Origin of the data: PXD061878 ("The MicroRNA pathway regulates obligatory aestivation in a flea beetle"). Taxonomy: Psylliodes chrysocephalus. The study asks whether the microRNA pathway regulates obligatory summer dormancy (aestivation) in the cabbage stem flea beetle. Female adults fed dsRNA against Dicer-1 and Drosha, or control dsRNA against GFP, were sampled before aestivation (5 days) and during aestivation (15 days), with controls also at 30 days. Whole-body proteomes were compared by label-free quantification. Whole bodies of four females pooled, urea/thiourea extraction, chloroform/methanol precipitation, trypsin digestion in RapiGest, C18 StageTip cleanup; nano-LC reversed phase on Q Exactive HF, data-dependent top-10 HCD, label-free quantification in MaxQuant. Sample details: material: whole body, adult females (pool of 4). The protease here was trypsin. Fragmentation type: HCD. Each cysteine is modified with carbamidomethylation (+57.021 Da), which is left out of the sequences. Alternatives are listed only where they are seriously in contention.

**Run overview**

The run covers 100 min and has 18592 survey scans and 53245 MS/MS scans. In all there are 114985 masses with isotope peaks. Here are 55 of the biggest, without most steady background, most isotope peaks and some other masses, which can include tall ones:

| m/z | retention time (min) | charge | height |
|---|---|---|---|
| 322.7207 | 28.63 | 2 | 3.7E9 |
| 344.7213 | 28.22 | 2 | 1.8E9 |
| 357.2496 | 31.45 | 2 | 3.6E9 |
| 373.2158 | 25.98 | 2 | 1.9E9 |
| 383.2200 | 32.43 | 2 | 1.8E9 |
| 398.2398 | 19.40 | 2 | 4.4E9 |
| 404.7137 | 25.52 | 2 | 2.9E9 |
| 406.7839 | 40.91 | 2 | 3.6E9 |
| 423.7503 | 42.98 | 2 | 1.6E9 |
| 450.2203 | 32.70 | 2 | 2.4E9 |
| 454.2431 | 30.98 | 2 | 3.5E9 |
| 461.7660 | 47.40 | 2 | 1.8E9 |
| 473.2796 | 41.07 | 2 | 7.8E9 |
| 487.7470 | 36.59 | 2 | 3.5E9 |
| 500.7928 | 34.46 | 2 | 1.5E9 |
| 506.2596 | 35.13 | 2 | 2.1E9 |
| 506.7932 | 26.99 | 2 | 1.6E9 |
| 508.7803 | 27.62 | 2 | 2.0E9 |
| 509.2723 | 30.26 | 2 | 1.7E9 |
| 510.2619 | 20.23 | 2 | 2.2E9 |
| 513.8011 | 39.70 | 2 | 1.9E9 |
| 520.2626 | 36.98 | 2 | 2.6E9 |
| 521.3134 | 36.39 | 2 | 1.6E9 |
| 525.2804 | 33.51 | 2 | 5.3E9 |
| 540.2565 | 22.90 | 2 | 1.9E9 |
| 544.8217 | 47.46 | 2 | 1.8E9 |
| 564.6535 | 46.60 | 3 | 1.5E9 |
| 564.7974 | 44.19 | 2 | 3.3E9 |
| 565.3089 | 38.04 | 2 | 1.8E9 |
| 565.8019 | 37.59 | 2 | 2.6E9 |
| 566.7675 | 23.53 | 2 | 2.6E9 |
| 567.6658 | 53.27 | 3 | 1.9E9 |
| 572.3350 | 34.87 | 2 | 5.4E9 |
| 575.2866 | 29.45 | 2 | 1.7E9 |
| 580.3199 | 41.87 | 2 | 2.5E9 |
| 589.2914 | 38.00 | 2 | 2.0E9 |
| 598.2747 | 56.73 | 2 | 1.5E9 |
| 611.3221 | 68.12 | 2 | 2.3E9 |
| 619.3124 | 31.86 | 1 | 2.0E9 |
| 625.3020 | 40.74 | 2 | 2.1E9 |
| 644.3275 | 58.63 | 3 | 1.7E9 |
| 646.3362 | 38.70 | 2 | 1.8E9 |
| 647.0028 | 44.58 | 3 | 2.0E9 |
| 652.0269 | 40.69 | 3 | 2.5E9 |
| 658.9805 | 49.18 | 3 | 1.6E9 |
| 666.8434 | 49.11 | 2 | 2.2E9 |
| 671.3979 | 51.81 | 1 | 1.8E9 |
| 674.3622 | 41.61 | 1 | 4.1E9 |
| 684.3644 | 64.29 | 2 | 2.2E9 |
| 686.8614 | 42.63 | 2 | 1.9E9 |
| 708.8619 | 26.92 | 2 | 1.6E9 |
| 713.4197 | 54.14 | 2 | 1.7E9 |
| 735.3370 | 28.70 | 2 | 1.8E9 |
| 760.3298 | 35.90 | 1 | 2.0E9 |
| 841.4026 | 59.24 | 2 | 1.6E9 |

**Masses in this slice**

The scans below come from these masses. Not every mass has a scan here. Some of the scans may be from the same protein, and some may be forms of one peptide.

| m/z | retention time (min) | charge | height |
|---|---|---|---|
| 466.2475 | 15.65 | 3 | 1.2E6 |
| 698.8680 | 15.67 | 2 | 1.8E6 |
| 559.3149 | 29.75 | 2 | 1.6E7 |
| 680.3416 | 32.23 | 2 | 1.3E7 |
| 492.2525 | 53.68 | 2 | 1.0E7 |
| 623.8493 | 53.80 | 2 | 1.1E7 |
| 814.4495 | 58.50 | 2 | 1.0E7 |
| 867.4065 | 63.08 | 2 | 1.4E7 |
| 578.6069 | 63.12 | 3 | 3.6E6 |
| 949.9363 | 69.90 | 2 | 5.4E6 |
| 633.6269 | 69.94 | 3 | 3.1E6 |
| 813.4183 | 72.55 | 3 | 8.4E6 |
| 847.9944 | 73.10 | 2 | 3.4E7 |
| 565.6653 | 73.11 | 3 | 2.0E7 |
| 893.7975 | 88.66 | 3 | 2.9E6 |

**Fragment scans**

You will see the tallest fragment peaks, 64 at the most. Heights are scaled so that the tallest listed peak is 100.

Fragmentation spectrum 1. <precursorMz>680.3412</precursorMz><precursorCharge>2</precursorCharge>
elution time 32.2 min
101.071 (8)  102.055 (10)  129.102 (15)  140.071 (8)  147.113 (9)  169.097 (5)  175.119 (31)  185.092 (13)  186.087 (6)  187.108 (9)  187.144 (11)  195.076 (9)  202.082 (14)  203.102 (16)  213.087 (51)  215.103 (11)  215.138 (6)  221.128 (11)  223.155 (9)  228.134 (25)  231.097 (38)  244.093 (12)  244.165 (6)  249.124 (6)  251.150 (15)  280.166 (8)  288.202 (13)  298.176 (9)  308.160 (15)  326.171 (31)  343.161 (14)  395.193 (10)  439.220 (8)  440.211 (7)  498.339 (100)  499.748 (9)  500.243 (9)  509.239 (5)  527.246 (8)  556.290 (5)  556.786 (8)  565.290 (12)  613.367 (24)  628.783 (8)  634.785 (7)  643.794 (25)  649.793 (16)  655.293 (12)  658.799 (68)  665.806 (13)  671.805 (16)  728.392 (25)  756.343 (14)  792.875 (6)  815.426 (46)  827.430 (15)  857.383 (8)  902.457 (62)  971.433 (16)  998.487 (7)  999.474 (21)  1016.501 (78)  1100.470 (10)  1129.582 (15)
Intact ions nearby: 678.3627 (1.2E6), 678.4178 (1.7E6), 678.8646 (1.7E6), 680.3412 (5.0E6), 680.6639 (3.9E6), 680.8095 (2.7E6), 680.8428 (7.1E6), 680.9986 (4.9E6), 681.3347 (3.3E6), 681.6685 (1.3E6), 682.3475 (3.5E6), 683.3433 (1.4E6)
Sequence: ETINSSDDPILR
P(correct): 99%
Fragment assignments: 102.055 [a1], 175.119 [y1], 187.144 [internal-TI-28], 202.082 [internal-NS], 203.102 [a2], 213.087 [b2-18], 215.138 [internal-TI], 228.134 [internal-IN], 231.097 [b2], 288.202 [y2], 326.171 [b3-18], 440.211 [b4-18], 498.339 [y4], 499.748 [y9-18^2], 500.243 [y9-17^2], 527.246 [b5-18], 556.290 [y10-18^2], 556.786 [y10-17^2], 565.290 [y10^2], 613.367 [y5], 728.392 [y6], 815.426 [y7], 902.457 [y8], 998.487 [y9-18], 999.474 [y9-17], 1016.501 [y9], 1129.582 [y10]
Probably co-isolated: VDQIKDQIENTTSEYEK (3+, m/z 680.66): 147.113 [y1], 215.103 [b2], 343.161 [b3], 439.220 [y3], 655.293 [y5], 756.343 [y6], 827.430 [b7], 857.383 [y7], 971.433 [y8], 1100.470 [y9]

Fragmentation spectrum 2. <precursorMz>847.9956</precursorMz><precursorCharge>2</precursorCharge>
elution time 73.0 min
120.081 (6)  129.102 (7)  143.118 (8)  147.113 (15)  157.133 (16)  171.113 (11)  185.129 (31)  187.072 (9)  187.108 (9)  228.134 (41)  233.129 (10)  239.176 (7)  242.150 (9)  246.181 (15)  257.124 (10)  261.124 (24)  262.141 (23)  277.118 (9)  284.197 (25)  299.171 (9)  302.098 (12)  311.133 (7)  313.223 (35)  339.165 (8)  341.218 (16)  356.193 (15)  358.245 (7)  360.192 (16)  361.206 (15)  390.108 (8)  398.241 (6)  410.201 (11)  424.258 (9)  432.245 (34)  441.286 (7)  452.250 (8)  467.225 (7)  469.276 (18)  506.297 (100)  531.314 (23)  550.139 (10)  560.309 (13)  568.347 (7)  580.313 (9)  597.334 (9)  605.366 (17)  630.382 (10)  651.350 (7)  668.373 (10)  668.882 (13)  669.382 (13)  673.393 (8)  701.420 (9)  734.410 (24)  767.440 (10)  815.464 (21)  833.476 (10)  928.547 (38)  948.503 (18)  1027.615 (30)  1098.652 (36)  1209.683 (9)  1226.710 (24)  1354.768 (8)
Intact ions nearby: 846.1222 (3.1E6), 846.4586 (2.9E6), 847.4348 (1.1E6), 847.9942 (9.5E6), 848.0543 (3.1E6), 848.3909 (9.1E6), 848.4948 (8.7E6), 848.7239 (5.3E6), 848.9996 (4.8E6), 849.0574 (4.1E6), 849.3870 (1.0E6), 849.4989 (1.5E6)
Sequence: LGGLQQAVLNAVVAVDK
P(correct): 99%
Fragment assignments: 129.102 [y1-18], 143.118 [a2], 147.113 [y1], 171.113 [b2], 228.134 [b3], 242.150 [internal-LQ], 257.124 [internal-QQ], 262.141 [y2], 284.197 [internal-AVL], 299.171 [internal-GLQ], 313.223 [a4], 341.218 [b4], 356.193 [internal-GGLQ], 361.206 [y3], 398.241 [internal-AVLN], 432.245 [y4], 452.250 [b5-17], 469.276 [b5], 531.314 [y5], 580.313 [b6-17], 597.334 [b6], 630.382 [y6], 651.350 [b7-17], 668.373 [b7], 668.882 [y13-18^2], 669.382 [y13-18^2 isotope], 701.420 [y7], 767.440 [b8], 815.464 [y8], 928.547 [y9], 1027.615 [y10], 1098.652 [y11], 1209.683 [y12-17], 1226.710 [y12], 1354.768 [y13]

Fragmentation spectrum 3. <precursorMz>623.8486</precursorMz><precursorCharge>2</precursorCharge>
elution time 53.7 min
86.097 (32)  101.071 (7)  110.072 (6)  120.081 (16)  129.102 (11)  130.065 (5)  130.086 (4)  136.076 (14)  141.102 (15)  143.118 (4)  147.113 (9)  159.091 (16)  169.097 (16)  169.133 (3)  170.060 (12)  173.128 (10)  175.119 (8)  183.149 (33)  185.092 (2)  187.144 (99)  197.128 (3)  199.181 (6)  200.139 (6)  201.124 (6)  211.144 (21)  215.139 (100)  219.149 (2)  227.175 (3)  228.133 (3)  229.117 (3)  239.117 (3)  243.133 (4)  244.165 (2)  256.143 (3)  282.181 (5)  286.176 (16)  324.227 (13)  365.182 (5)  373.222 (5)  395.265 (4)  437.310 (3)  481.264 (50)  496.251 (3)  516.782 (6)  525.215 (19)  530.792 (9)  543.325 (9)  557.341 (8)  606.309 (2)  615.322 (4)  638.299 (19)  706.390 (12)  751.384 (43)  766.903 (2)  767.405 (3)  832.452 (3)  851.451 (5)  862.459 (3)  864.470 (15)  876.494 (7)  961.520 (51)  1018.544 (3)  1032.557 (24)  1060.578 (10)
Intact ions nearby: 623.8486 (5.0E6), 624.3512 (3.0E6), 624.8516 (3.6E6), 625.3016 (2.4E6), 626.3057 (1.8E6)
Sequence: TLAPILICSMK
P(correct): 99%
Fragment assignments: 86.097 [imm. L/I], 129.102 [y1-18], 130.086 [y1-17], 141.102 [internal-AP-28], 147.113 [y1], 169.097 [internal-AP], 183.149 [internal-PI-28], 187.144 [a2], 197.128 [b2-18], 199.181 [internal-IL-28], 211.144 [internal-PI], 215.139 [b2], 227.175 [internal-IL], 282.181 [internal-LAP], 286.176 [b3], 324.227 [internal-PIL], 365.182 [y3], 395.265 [internal-LAPI], 437.310 [internal-PILI], 481.264 [y8^2], 516.782 [y9^2], 525.215 [y4], 638.299 [y5], 751.384 [y6], 864.470 [y7], 961.520 [y8], 1032.557 [y9]
Probably co-isolated: WPSGLYGLPTR (2+, m/z 623.83): 175.119 [y1], 373.222 [y3], 543.325 [y5], 706.390 [y6], 876.494 [y8], 1060.578 [y10]

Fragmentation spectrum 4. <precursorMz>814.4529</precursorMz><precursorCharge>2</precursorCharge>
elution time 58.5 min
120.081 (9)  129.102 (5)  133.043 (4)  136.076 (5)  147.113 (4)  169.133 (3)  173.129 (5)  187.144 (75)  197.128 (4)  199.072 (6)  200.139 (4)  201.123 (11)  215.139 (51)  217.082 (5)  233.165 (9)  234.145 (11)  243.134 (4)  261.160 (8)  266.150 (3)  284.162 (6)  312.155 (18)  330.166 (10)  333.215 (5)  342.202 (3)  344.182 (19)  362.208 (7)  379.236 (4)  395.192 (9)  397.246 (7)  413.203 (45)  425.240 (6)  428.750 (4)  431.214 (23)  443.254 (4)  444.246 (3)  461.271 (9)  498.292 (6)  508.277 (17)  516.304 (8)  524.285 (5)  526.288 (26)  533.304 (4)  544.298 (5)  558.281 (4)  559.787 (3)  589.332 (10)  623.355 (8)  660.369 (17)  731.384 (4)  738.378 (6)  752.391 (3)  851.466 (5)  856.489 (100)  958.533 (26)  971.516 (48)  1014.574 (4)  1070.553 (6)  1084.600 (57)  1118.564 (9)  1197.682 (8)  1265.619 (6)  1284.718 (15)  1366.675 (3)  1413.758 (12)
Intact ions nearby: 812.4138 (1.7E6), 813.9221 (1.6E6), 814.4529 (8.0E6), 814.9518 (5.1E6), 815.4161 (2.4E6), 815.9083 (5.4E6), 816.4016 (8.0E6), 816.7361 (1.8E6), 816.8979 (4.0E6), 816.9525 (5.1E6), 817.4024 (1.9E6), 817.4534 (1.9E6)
Sequence: TIESILDPVAQQVSK
P(correct): 99%
Fragment assignments: 129.102 [y1-18], 147.113 [y1], 173.129 [internal-SI-28], 187.144 [a2], 197.128 [b2-18], 199.072 [internal-ES-18], 201.123 [internal-SI], 215.139 [b2], 217.082 [internal-ES], 234.145 [y2], 243.134 [internal-IE], 312.155 [internal-DPV], 330.166 [internal-IES], 333.215 [y3], 342.202 [internal-ILD], 344.182 [b3], 413.203 [b4-18], 425.240 [internal-LDPV], 428.750 [y8^2], 431.214 [b4], 444.246 [y4-17], 461.271 [y4], 516.304 [a5], 524.285 [internal-PVAQQ], 526.288 [b5-18], 544.298 [b5], 589.332 [y5], 623.355 [internal-PVAQQV], 660.369 [y6], 856.489 [y8], 971.516 [y9], 1084.600 [y10], 1197.682 [y11], 1284.718 [y12], 1413.758 [y13]

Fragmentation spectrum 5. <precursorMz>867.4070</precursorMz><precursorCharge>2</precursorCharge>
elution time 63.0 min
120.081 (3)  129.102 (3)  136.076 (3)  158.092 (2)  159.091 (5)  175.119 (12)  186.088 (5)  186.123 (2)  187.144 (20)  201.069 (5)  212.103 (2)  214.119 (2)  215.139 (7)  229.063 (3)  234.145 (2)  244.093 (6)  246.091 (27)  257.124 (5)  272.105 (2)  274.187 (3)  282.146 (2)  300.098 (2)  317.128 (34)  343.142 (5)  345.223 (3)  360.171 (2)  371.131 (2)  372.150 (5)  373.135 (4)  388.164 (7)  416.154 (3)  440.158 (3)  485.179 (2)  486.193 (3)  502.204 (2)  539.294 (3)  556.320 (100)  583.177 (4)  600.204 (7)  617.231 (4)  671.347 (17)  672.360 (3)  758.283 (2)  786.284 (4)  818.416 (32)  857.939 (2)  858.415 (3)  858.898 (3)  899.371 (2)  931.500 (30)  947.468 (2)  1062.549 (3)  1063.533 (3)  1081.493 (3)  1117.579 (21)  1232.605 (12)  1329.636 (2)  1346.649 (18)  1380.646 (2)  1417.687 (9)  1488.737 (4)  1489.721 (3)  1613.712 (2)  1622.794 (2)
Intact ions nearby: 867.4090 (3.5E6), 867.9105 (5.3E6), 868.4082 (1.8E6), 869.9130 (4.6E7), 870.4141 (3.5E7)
Sequence: MNAANDWLFDPNAVR
P(correct): 99%
Fragment assignments: 120.081 [imm. F], 158.092 [y1-17], 159.091 [imm. W], 175.119 [y1], 186.088 [internal-NA], 212.103 [internal-PN], 229.063 [b2-17], 246.091 [b2], 257.124 [internal-NAA], 274.187 [y2], 300.098 [b3-17], 317.128 [b3], 345.223 [y3], 360.171 [a4], 372.150 [internal-AAND], 388.164 [b4], 416.154 [internal-NDW], 485.179 [b5-17], 502.204 [b5], 539.294 [y5-17], 556.320 [y5], 600.204 [b6-17], 617.231 [b6], 671.347 [y6], 786.284 [b7-17], 818.416 [y7], 858.898 [precursor-17^2], 899.371 [b8-17], 931.500 [y8], 1117.579 [y9], 1232.605 [y10], 1346.649 [y11], 1417.687 [y12]

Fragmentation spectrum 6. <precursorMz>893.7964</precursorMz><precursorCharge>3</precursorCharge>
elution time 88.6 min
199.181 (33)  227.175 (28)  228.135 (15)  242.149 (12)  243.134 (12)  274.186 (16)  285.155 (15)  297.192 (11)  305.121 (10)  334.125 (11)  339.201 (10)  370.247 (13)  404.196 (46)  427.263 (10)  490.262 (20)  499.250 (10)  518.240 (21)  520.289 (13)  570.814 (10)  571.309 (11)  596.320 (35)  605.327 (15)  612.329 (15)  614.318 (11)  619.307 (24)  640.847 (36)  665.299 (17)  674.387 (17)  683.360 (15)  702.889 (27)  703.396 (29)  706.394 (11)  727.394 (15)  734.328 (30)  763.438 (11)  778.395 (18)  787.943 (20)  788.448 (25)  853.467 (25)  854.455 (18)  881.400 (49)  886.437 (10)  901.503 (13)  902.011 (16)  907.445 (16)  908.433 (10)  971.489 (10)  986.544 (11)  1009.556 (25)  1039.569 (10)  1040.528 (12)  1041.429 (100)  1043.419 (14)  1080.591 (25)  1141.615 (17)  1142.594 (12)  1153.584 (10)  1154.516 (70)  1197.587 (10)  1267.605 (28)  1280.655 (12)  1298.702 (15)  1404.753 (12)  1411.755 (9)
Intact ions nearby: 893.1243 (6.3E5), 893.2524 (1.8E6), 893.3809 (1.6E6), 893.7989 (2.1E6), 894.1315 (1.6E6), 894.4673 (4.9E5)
Sequence: LIEGSGGILQATSALLLCFDESEVR via the M+1 peak
P(correct): 99%
Fragment assignments: 199.181 [a2], 227.175 [b2], 228.135 [internal-GGI], 274.186 [y2], 490.262 [y4], 614.318 [b7], 619.307 [y5], 727.394 [b8], 734.328 [y6], 881.400 [y7], 1039.569 [b11], 1041.429 [y8], 1153.584 [y22-17^2], 1154.516 [y9], 1267.605 [y10], 1298.702 [b14], 1411.755 [b15]

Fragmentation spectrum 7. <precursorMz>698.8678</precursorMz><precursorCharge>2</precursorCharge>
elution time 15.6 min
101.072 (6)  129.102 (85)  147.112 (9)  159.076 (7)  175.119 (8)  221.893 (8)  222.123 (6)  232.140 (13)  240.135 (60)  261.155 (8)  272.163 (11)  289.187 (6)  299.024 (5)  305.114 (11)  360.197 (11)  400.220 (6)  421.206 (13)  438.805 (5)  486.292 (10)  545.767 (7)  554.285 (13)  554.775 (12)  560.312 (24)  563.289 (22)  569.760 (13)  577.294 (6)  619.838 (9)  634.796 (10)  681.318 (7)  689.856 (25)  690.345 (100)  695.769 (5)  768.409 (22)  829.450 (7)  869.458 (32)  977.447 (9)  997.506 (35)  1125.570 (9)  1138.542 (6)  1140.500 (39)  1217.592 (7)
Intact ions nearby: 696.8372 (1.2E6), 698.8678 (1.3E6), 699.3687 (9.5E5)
Sequence: TGLQQTAHTVQGR
P(correct): 99%
Fragment assignments: 101.072 [imm. Q], 159.076 [b2], 175.119 [y1], 232.140 [y2], 272.163 [b3], 360.197 [y3], 400.220 [b4], 554.285 [y10-18^2], 554.775 [y10-17^2], 560.312 [y5], 563.289 [y10^2], 619.838 [y11^2], 689.856 [precursor-18^2], 690.345 [precursor-17^2], 768.409 [y7], 869.458 [y8], 997.506 [y9], 1125.570 [y10]

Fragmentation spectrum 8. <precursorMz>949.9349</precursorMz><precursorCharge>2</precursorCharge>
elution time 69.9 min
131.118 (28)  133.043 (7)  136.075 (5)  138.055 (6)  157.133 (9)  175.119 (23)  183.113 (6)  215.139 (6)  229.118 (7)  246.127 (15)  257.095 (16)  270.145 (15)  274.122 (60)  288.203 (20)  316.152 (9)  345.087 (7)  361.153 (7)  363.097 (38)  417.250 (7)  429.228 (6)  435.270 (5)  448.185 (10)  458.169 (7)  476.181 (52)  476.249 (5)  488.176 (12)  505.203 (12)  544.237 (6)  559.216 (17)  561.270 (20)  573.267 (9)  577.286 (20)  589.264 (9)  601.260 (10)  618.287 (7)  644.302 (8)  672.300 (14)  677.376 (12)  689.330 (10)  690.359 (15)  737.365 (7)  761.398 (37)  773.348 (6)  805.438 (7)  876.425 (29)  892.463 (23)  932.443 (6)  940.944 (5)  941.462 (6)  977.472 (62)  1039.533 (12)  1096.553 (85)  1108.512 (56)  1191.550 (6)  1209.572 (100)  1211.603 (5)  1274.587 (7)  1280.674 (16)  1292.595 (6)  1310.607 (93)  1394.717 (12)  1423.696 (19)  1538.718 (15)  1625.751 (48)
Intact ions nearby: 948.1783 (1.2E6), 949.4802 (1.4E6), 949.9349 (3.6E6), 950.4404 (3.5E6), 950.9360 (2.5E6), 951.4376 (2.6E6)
Sequence: LCSDLTTMTDALCELR
P(correct): 99%
Fragment assignments: 133.043 [imm. C(cam)], 175.119 [y1], 215.139 [internal-LT], 229.118 [internal-DL], 246.127 [a2], 274.122 [b2], 288.203 [y2], 316.152 [internal-SDL], 345.087 [internal-CSD-18], 361.153 [b3], 363.097 [internal-CSD], 417.250 [y3], 448.185 [a4], 458.169 [b4-18], 476.181 [b4], 561.270 [a5], 589.264 [b5], 672.300 [b6-18], 690.359 [y5], 761.398 [y6], 773.348 [b7-18], 876.425 [y7], 977.472 [y8], 1108.512 [y9], 1191.550 [y10-18], 1292.595 [y11-18], 1310.607 [y11], 1423.696 [y12], 1538.718 [y13], 1625.751 [y14]

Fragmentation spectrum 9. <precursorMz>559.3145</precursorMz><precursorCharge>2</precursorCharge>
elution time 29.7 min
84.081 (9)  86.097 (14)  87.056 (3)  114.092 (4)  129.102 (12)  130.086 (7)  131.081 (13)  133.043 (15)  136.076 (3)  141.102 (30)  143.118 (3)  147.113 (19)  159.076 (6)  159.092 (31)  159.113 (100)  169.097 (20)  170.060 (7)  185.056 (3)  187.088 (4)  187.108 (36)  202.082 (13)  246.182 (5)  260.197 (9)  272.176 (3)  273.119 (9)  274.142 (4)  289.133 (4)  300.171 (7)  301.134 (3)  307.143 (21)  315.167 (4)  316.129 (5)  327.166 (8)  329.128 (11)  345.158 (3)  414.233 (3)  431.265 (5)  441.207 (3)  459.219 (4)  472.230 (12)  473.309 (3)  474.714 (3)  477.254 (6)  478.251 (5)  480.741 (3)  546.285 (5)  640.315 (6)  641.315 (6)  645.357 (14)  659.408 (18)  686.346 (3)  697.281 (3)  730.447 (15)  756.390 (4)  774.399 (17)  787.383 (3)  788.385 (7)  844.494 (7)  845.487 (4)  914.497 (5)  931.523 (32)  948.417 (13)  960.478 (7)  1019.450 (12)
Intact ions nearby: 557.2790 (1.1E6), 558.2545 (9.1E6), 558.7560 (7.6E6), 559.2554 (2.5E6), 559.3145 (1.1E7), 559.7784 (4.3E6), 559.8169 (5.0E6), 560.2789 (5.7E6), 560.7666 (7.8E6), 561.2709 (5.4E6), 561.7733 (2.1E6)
Sequence: SVSNAVSNLVK
P(correct): 99%
Fragment assignments: 84.081 [imm. K-17], 86.097 [imm. L/I], 87.056 [imm. N], 129.102 [y1-18], 130.086 [y1-17], 147.113 [y1], 159.113 [a2], 169.097 [b2-18], 187.108 [b2], 202.082 [internal-SN], 246.182 [y2], 273.119 [internal-SNA], 274.142 [b3], 315.167 [internal-SNL], 414.233 [y8-17^2], 441.207 [b5-18], 459.219 [b5], 473.309 [y4], 659.408 [y6], 730.447 [y7], 844.494 [y8], 914.497 [y9-17], 931.523 [y9]
Probably co-isolated: SAWEVDNGIK (2+, m/z 559.78): 159.076 [b2], 260.197 [y2], 345.158 [b3], 431.265 [y4], 645.357 [y6], 774.399 [y7], 960.478 [y8]

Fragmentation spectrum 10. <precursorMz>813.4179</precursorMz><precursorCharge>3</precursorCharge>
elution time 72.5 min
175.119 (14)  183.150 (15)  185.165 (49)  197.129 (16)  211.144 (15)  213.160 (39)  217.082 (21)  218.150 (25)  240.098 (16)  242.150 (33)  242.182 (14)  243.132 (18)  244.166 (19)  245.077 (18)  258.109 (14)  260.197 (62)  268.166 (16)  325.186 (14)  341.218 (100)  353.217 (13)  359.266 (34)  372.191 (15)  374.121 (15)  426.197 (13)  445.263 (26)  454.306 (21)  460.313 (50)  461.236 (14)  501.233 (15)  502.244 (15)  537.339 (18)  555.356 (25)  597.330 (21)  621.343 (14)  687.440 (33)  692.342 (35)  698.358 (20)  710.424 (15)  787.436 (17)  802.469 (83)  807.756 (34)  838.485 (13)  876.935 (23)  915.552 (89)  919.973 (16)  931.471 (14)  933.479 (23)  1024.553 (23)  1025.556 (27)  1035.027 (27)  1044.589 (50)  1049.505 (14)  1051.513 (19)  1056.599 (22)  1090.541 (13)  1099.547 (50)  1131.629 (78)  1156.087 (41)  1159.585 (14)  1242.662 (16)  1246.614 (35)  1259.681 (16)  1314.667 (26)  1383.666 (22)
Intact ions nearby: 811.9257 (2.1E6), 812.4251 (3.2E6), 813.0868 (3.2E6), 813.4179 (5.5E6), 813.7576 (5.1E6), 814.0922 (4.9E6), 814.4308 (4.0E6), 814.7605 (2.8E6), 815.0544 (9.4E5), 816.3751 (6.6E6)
Sequence: VLQLTSYDEEQSELDNLTVLK via the M+1 peak
P(correct): 99%
Fragment assignments: 185.165 [a2], 213.160 [b2], 217.082 [internal-SE], 240.098 [internal-EQ-18], 242.150 [internal-LQ], 243.132 [internal-EL], 245.077 [internal-DE], 258.109 [internal-EQ], 260.197 [y2], 341.218 [b3], 359.266 [y3], 374.121 [internal-DEE], 454.306 [b4], 460.313 [y4], 537.339 [b5-18], 555.356 [b5], 621.343 [y11-18^2], 687.440 [y6], 787.436 [b7-18], 802.469 [y7], 915.552 [y8], 1044.589 [y9], 1131.629 [y10], 1242.662 [y11-17], 1259.681 [y11]

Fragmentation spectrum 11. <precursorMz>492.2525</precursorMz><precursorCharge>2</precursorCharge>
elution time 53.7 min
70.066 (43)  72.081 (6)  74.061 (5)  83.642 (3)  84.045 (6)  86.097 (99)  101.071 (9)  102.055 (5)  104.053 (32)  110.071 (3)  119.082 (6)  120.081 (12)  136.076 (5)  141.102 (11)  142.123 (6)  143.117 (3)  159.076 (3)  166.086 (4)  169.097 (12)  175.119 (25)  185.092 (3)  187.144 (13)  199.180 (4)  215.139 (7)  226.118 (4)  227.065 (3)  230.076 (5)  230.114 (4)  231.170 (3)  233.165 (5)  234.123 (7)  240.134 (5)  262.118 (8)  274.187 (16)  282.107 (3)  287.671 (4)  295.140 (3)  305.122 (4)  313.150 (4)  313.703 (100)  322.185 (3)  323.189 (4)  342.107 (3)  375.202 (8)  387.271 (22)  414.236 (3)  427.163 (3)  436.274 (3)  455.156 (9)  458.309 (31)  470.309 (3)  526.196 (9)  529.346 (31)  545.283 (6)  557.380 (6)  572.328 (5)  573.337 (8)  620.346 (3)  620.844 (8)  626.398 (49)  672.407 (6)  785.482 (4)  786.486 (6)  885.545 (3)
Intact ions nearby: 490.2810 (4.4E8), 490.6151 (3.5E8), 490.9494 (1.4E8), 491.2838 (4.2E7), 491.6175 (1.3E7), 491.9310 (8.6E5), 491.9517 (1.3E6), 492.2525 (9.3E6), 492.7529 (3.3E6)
Sequence: (-17.03)-QDMPAALVR
P(correct): 99%
Fragment assignments: 70.066 [imm. P], 72.081 [imm. V], 84.045 [a1], 86.097 [imm. L/I], 101.071 [imm. Q], 104.053 [imm. M], 141.102 [internal-PA-28], 169.097 [internal-PA], 175.119 [y1], 227.065 [b2], 240.134 [internal-PAA], 274.187 [y2], 313.703 [y6^2], 387.271 [y3], 427.163 [a4], 455.156 [b4], 458.309 [y4], 526.196 [b5], 529.346 [y5], 626.398 [y6]

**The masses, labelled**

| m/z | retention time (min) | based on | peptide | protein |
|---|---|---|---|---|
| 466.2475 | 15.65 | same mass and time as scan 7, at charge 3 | TGLQQTAHTVQGR | Vinculin (A0A9P0G8R2) |
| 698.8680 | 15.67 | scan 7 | TGLQQTAHTVQGR | Vinculin (A0A9P0G8R2) |
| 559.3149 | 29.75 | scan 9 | SVSNAVSNLVK | Vinculin (A0A9P0G8R2) |
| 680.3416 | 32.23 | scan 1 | ETINSSDDPILR | Vinculin (A0A9P0G8R2) |
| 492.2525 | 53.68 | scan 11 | (-17.03)-QDMPAALVR | Vinculin (A0A9P0G8R2) |
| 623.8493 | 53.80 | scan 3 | TLAPILICSMK | Vinculin (A0A9P0G8R2) |
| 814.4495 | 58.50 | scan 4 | TIESILDPVAQQVSK | Vinculin (A0A9P0G8R2) |
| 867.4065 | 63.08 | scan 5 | MNAANDWLFDPNAVR | Vinculin (A0A9P0G8R2) |
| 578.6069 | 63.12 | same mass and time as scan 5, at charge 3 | MNAANDWLFDPNAVR | Vinculin (A0A9P0G8R2) |
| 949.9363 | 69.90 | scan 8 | LCSDLTTMTDALCELR | Vinculin (A0A9P0G8R2) |
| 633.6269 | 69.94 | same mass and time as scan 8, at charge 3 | LCSDLTTMTDALCELR | Vinculin (A0A9P0G8R2) |
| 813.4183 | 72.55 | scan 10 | VLQLTSYDEEQSELDNLTVLK via the M+1 peak | Vinculin (A0A9P0G8R2) |
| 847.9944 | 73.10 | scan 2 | LGGLQQAVLNAVVAVDK | Vinculin (A0A9P0G8R2) |
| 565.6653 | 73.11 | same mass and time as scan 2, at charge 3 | LGGLQQAVLNAVVAVDK | Vinculin (A0A9P0G8R2) |
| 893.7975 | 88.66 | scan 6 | LIEGSGGILQATSALLLCFDESEVR via the M+1 peak | Vinculin (A0A9P0G8R2) |

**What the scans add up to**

- Scans 1, 2, 3, 4, 5, 6, 7, 8, 9, 10 and 11: 11 peptides of Vinculin (PSYICH_LOCUS3225, A0A9P0G8R2). These scans cover residues 8-22, 45-55, 59-79, 107-131, 199-209, 246-266, 276-290, 323-338 and 359-388 of its 1021 residues.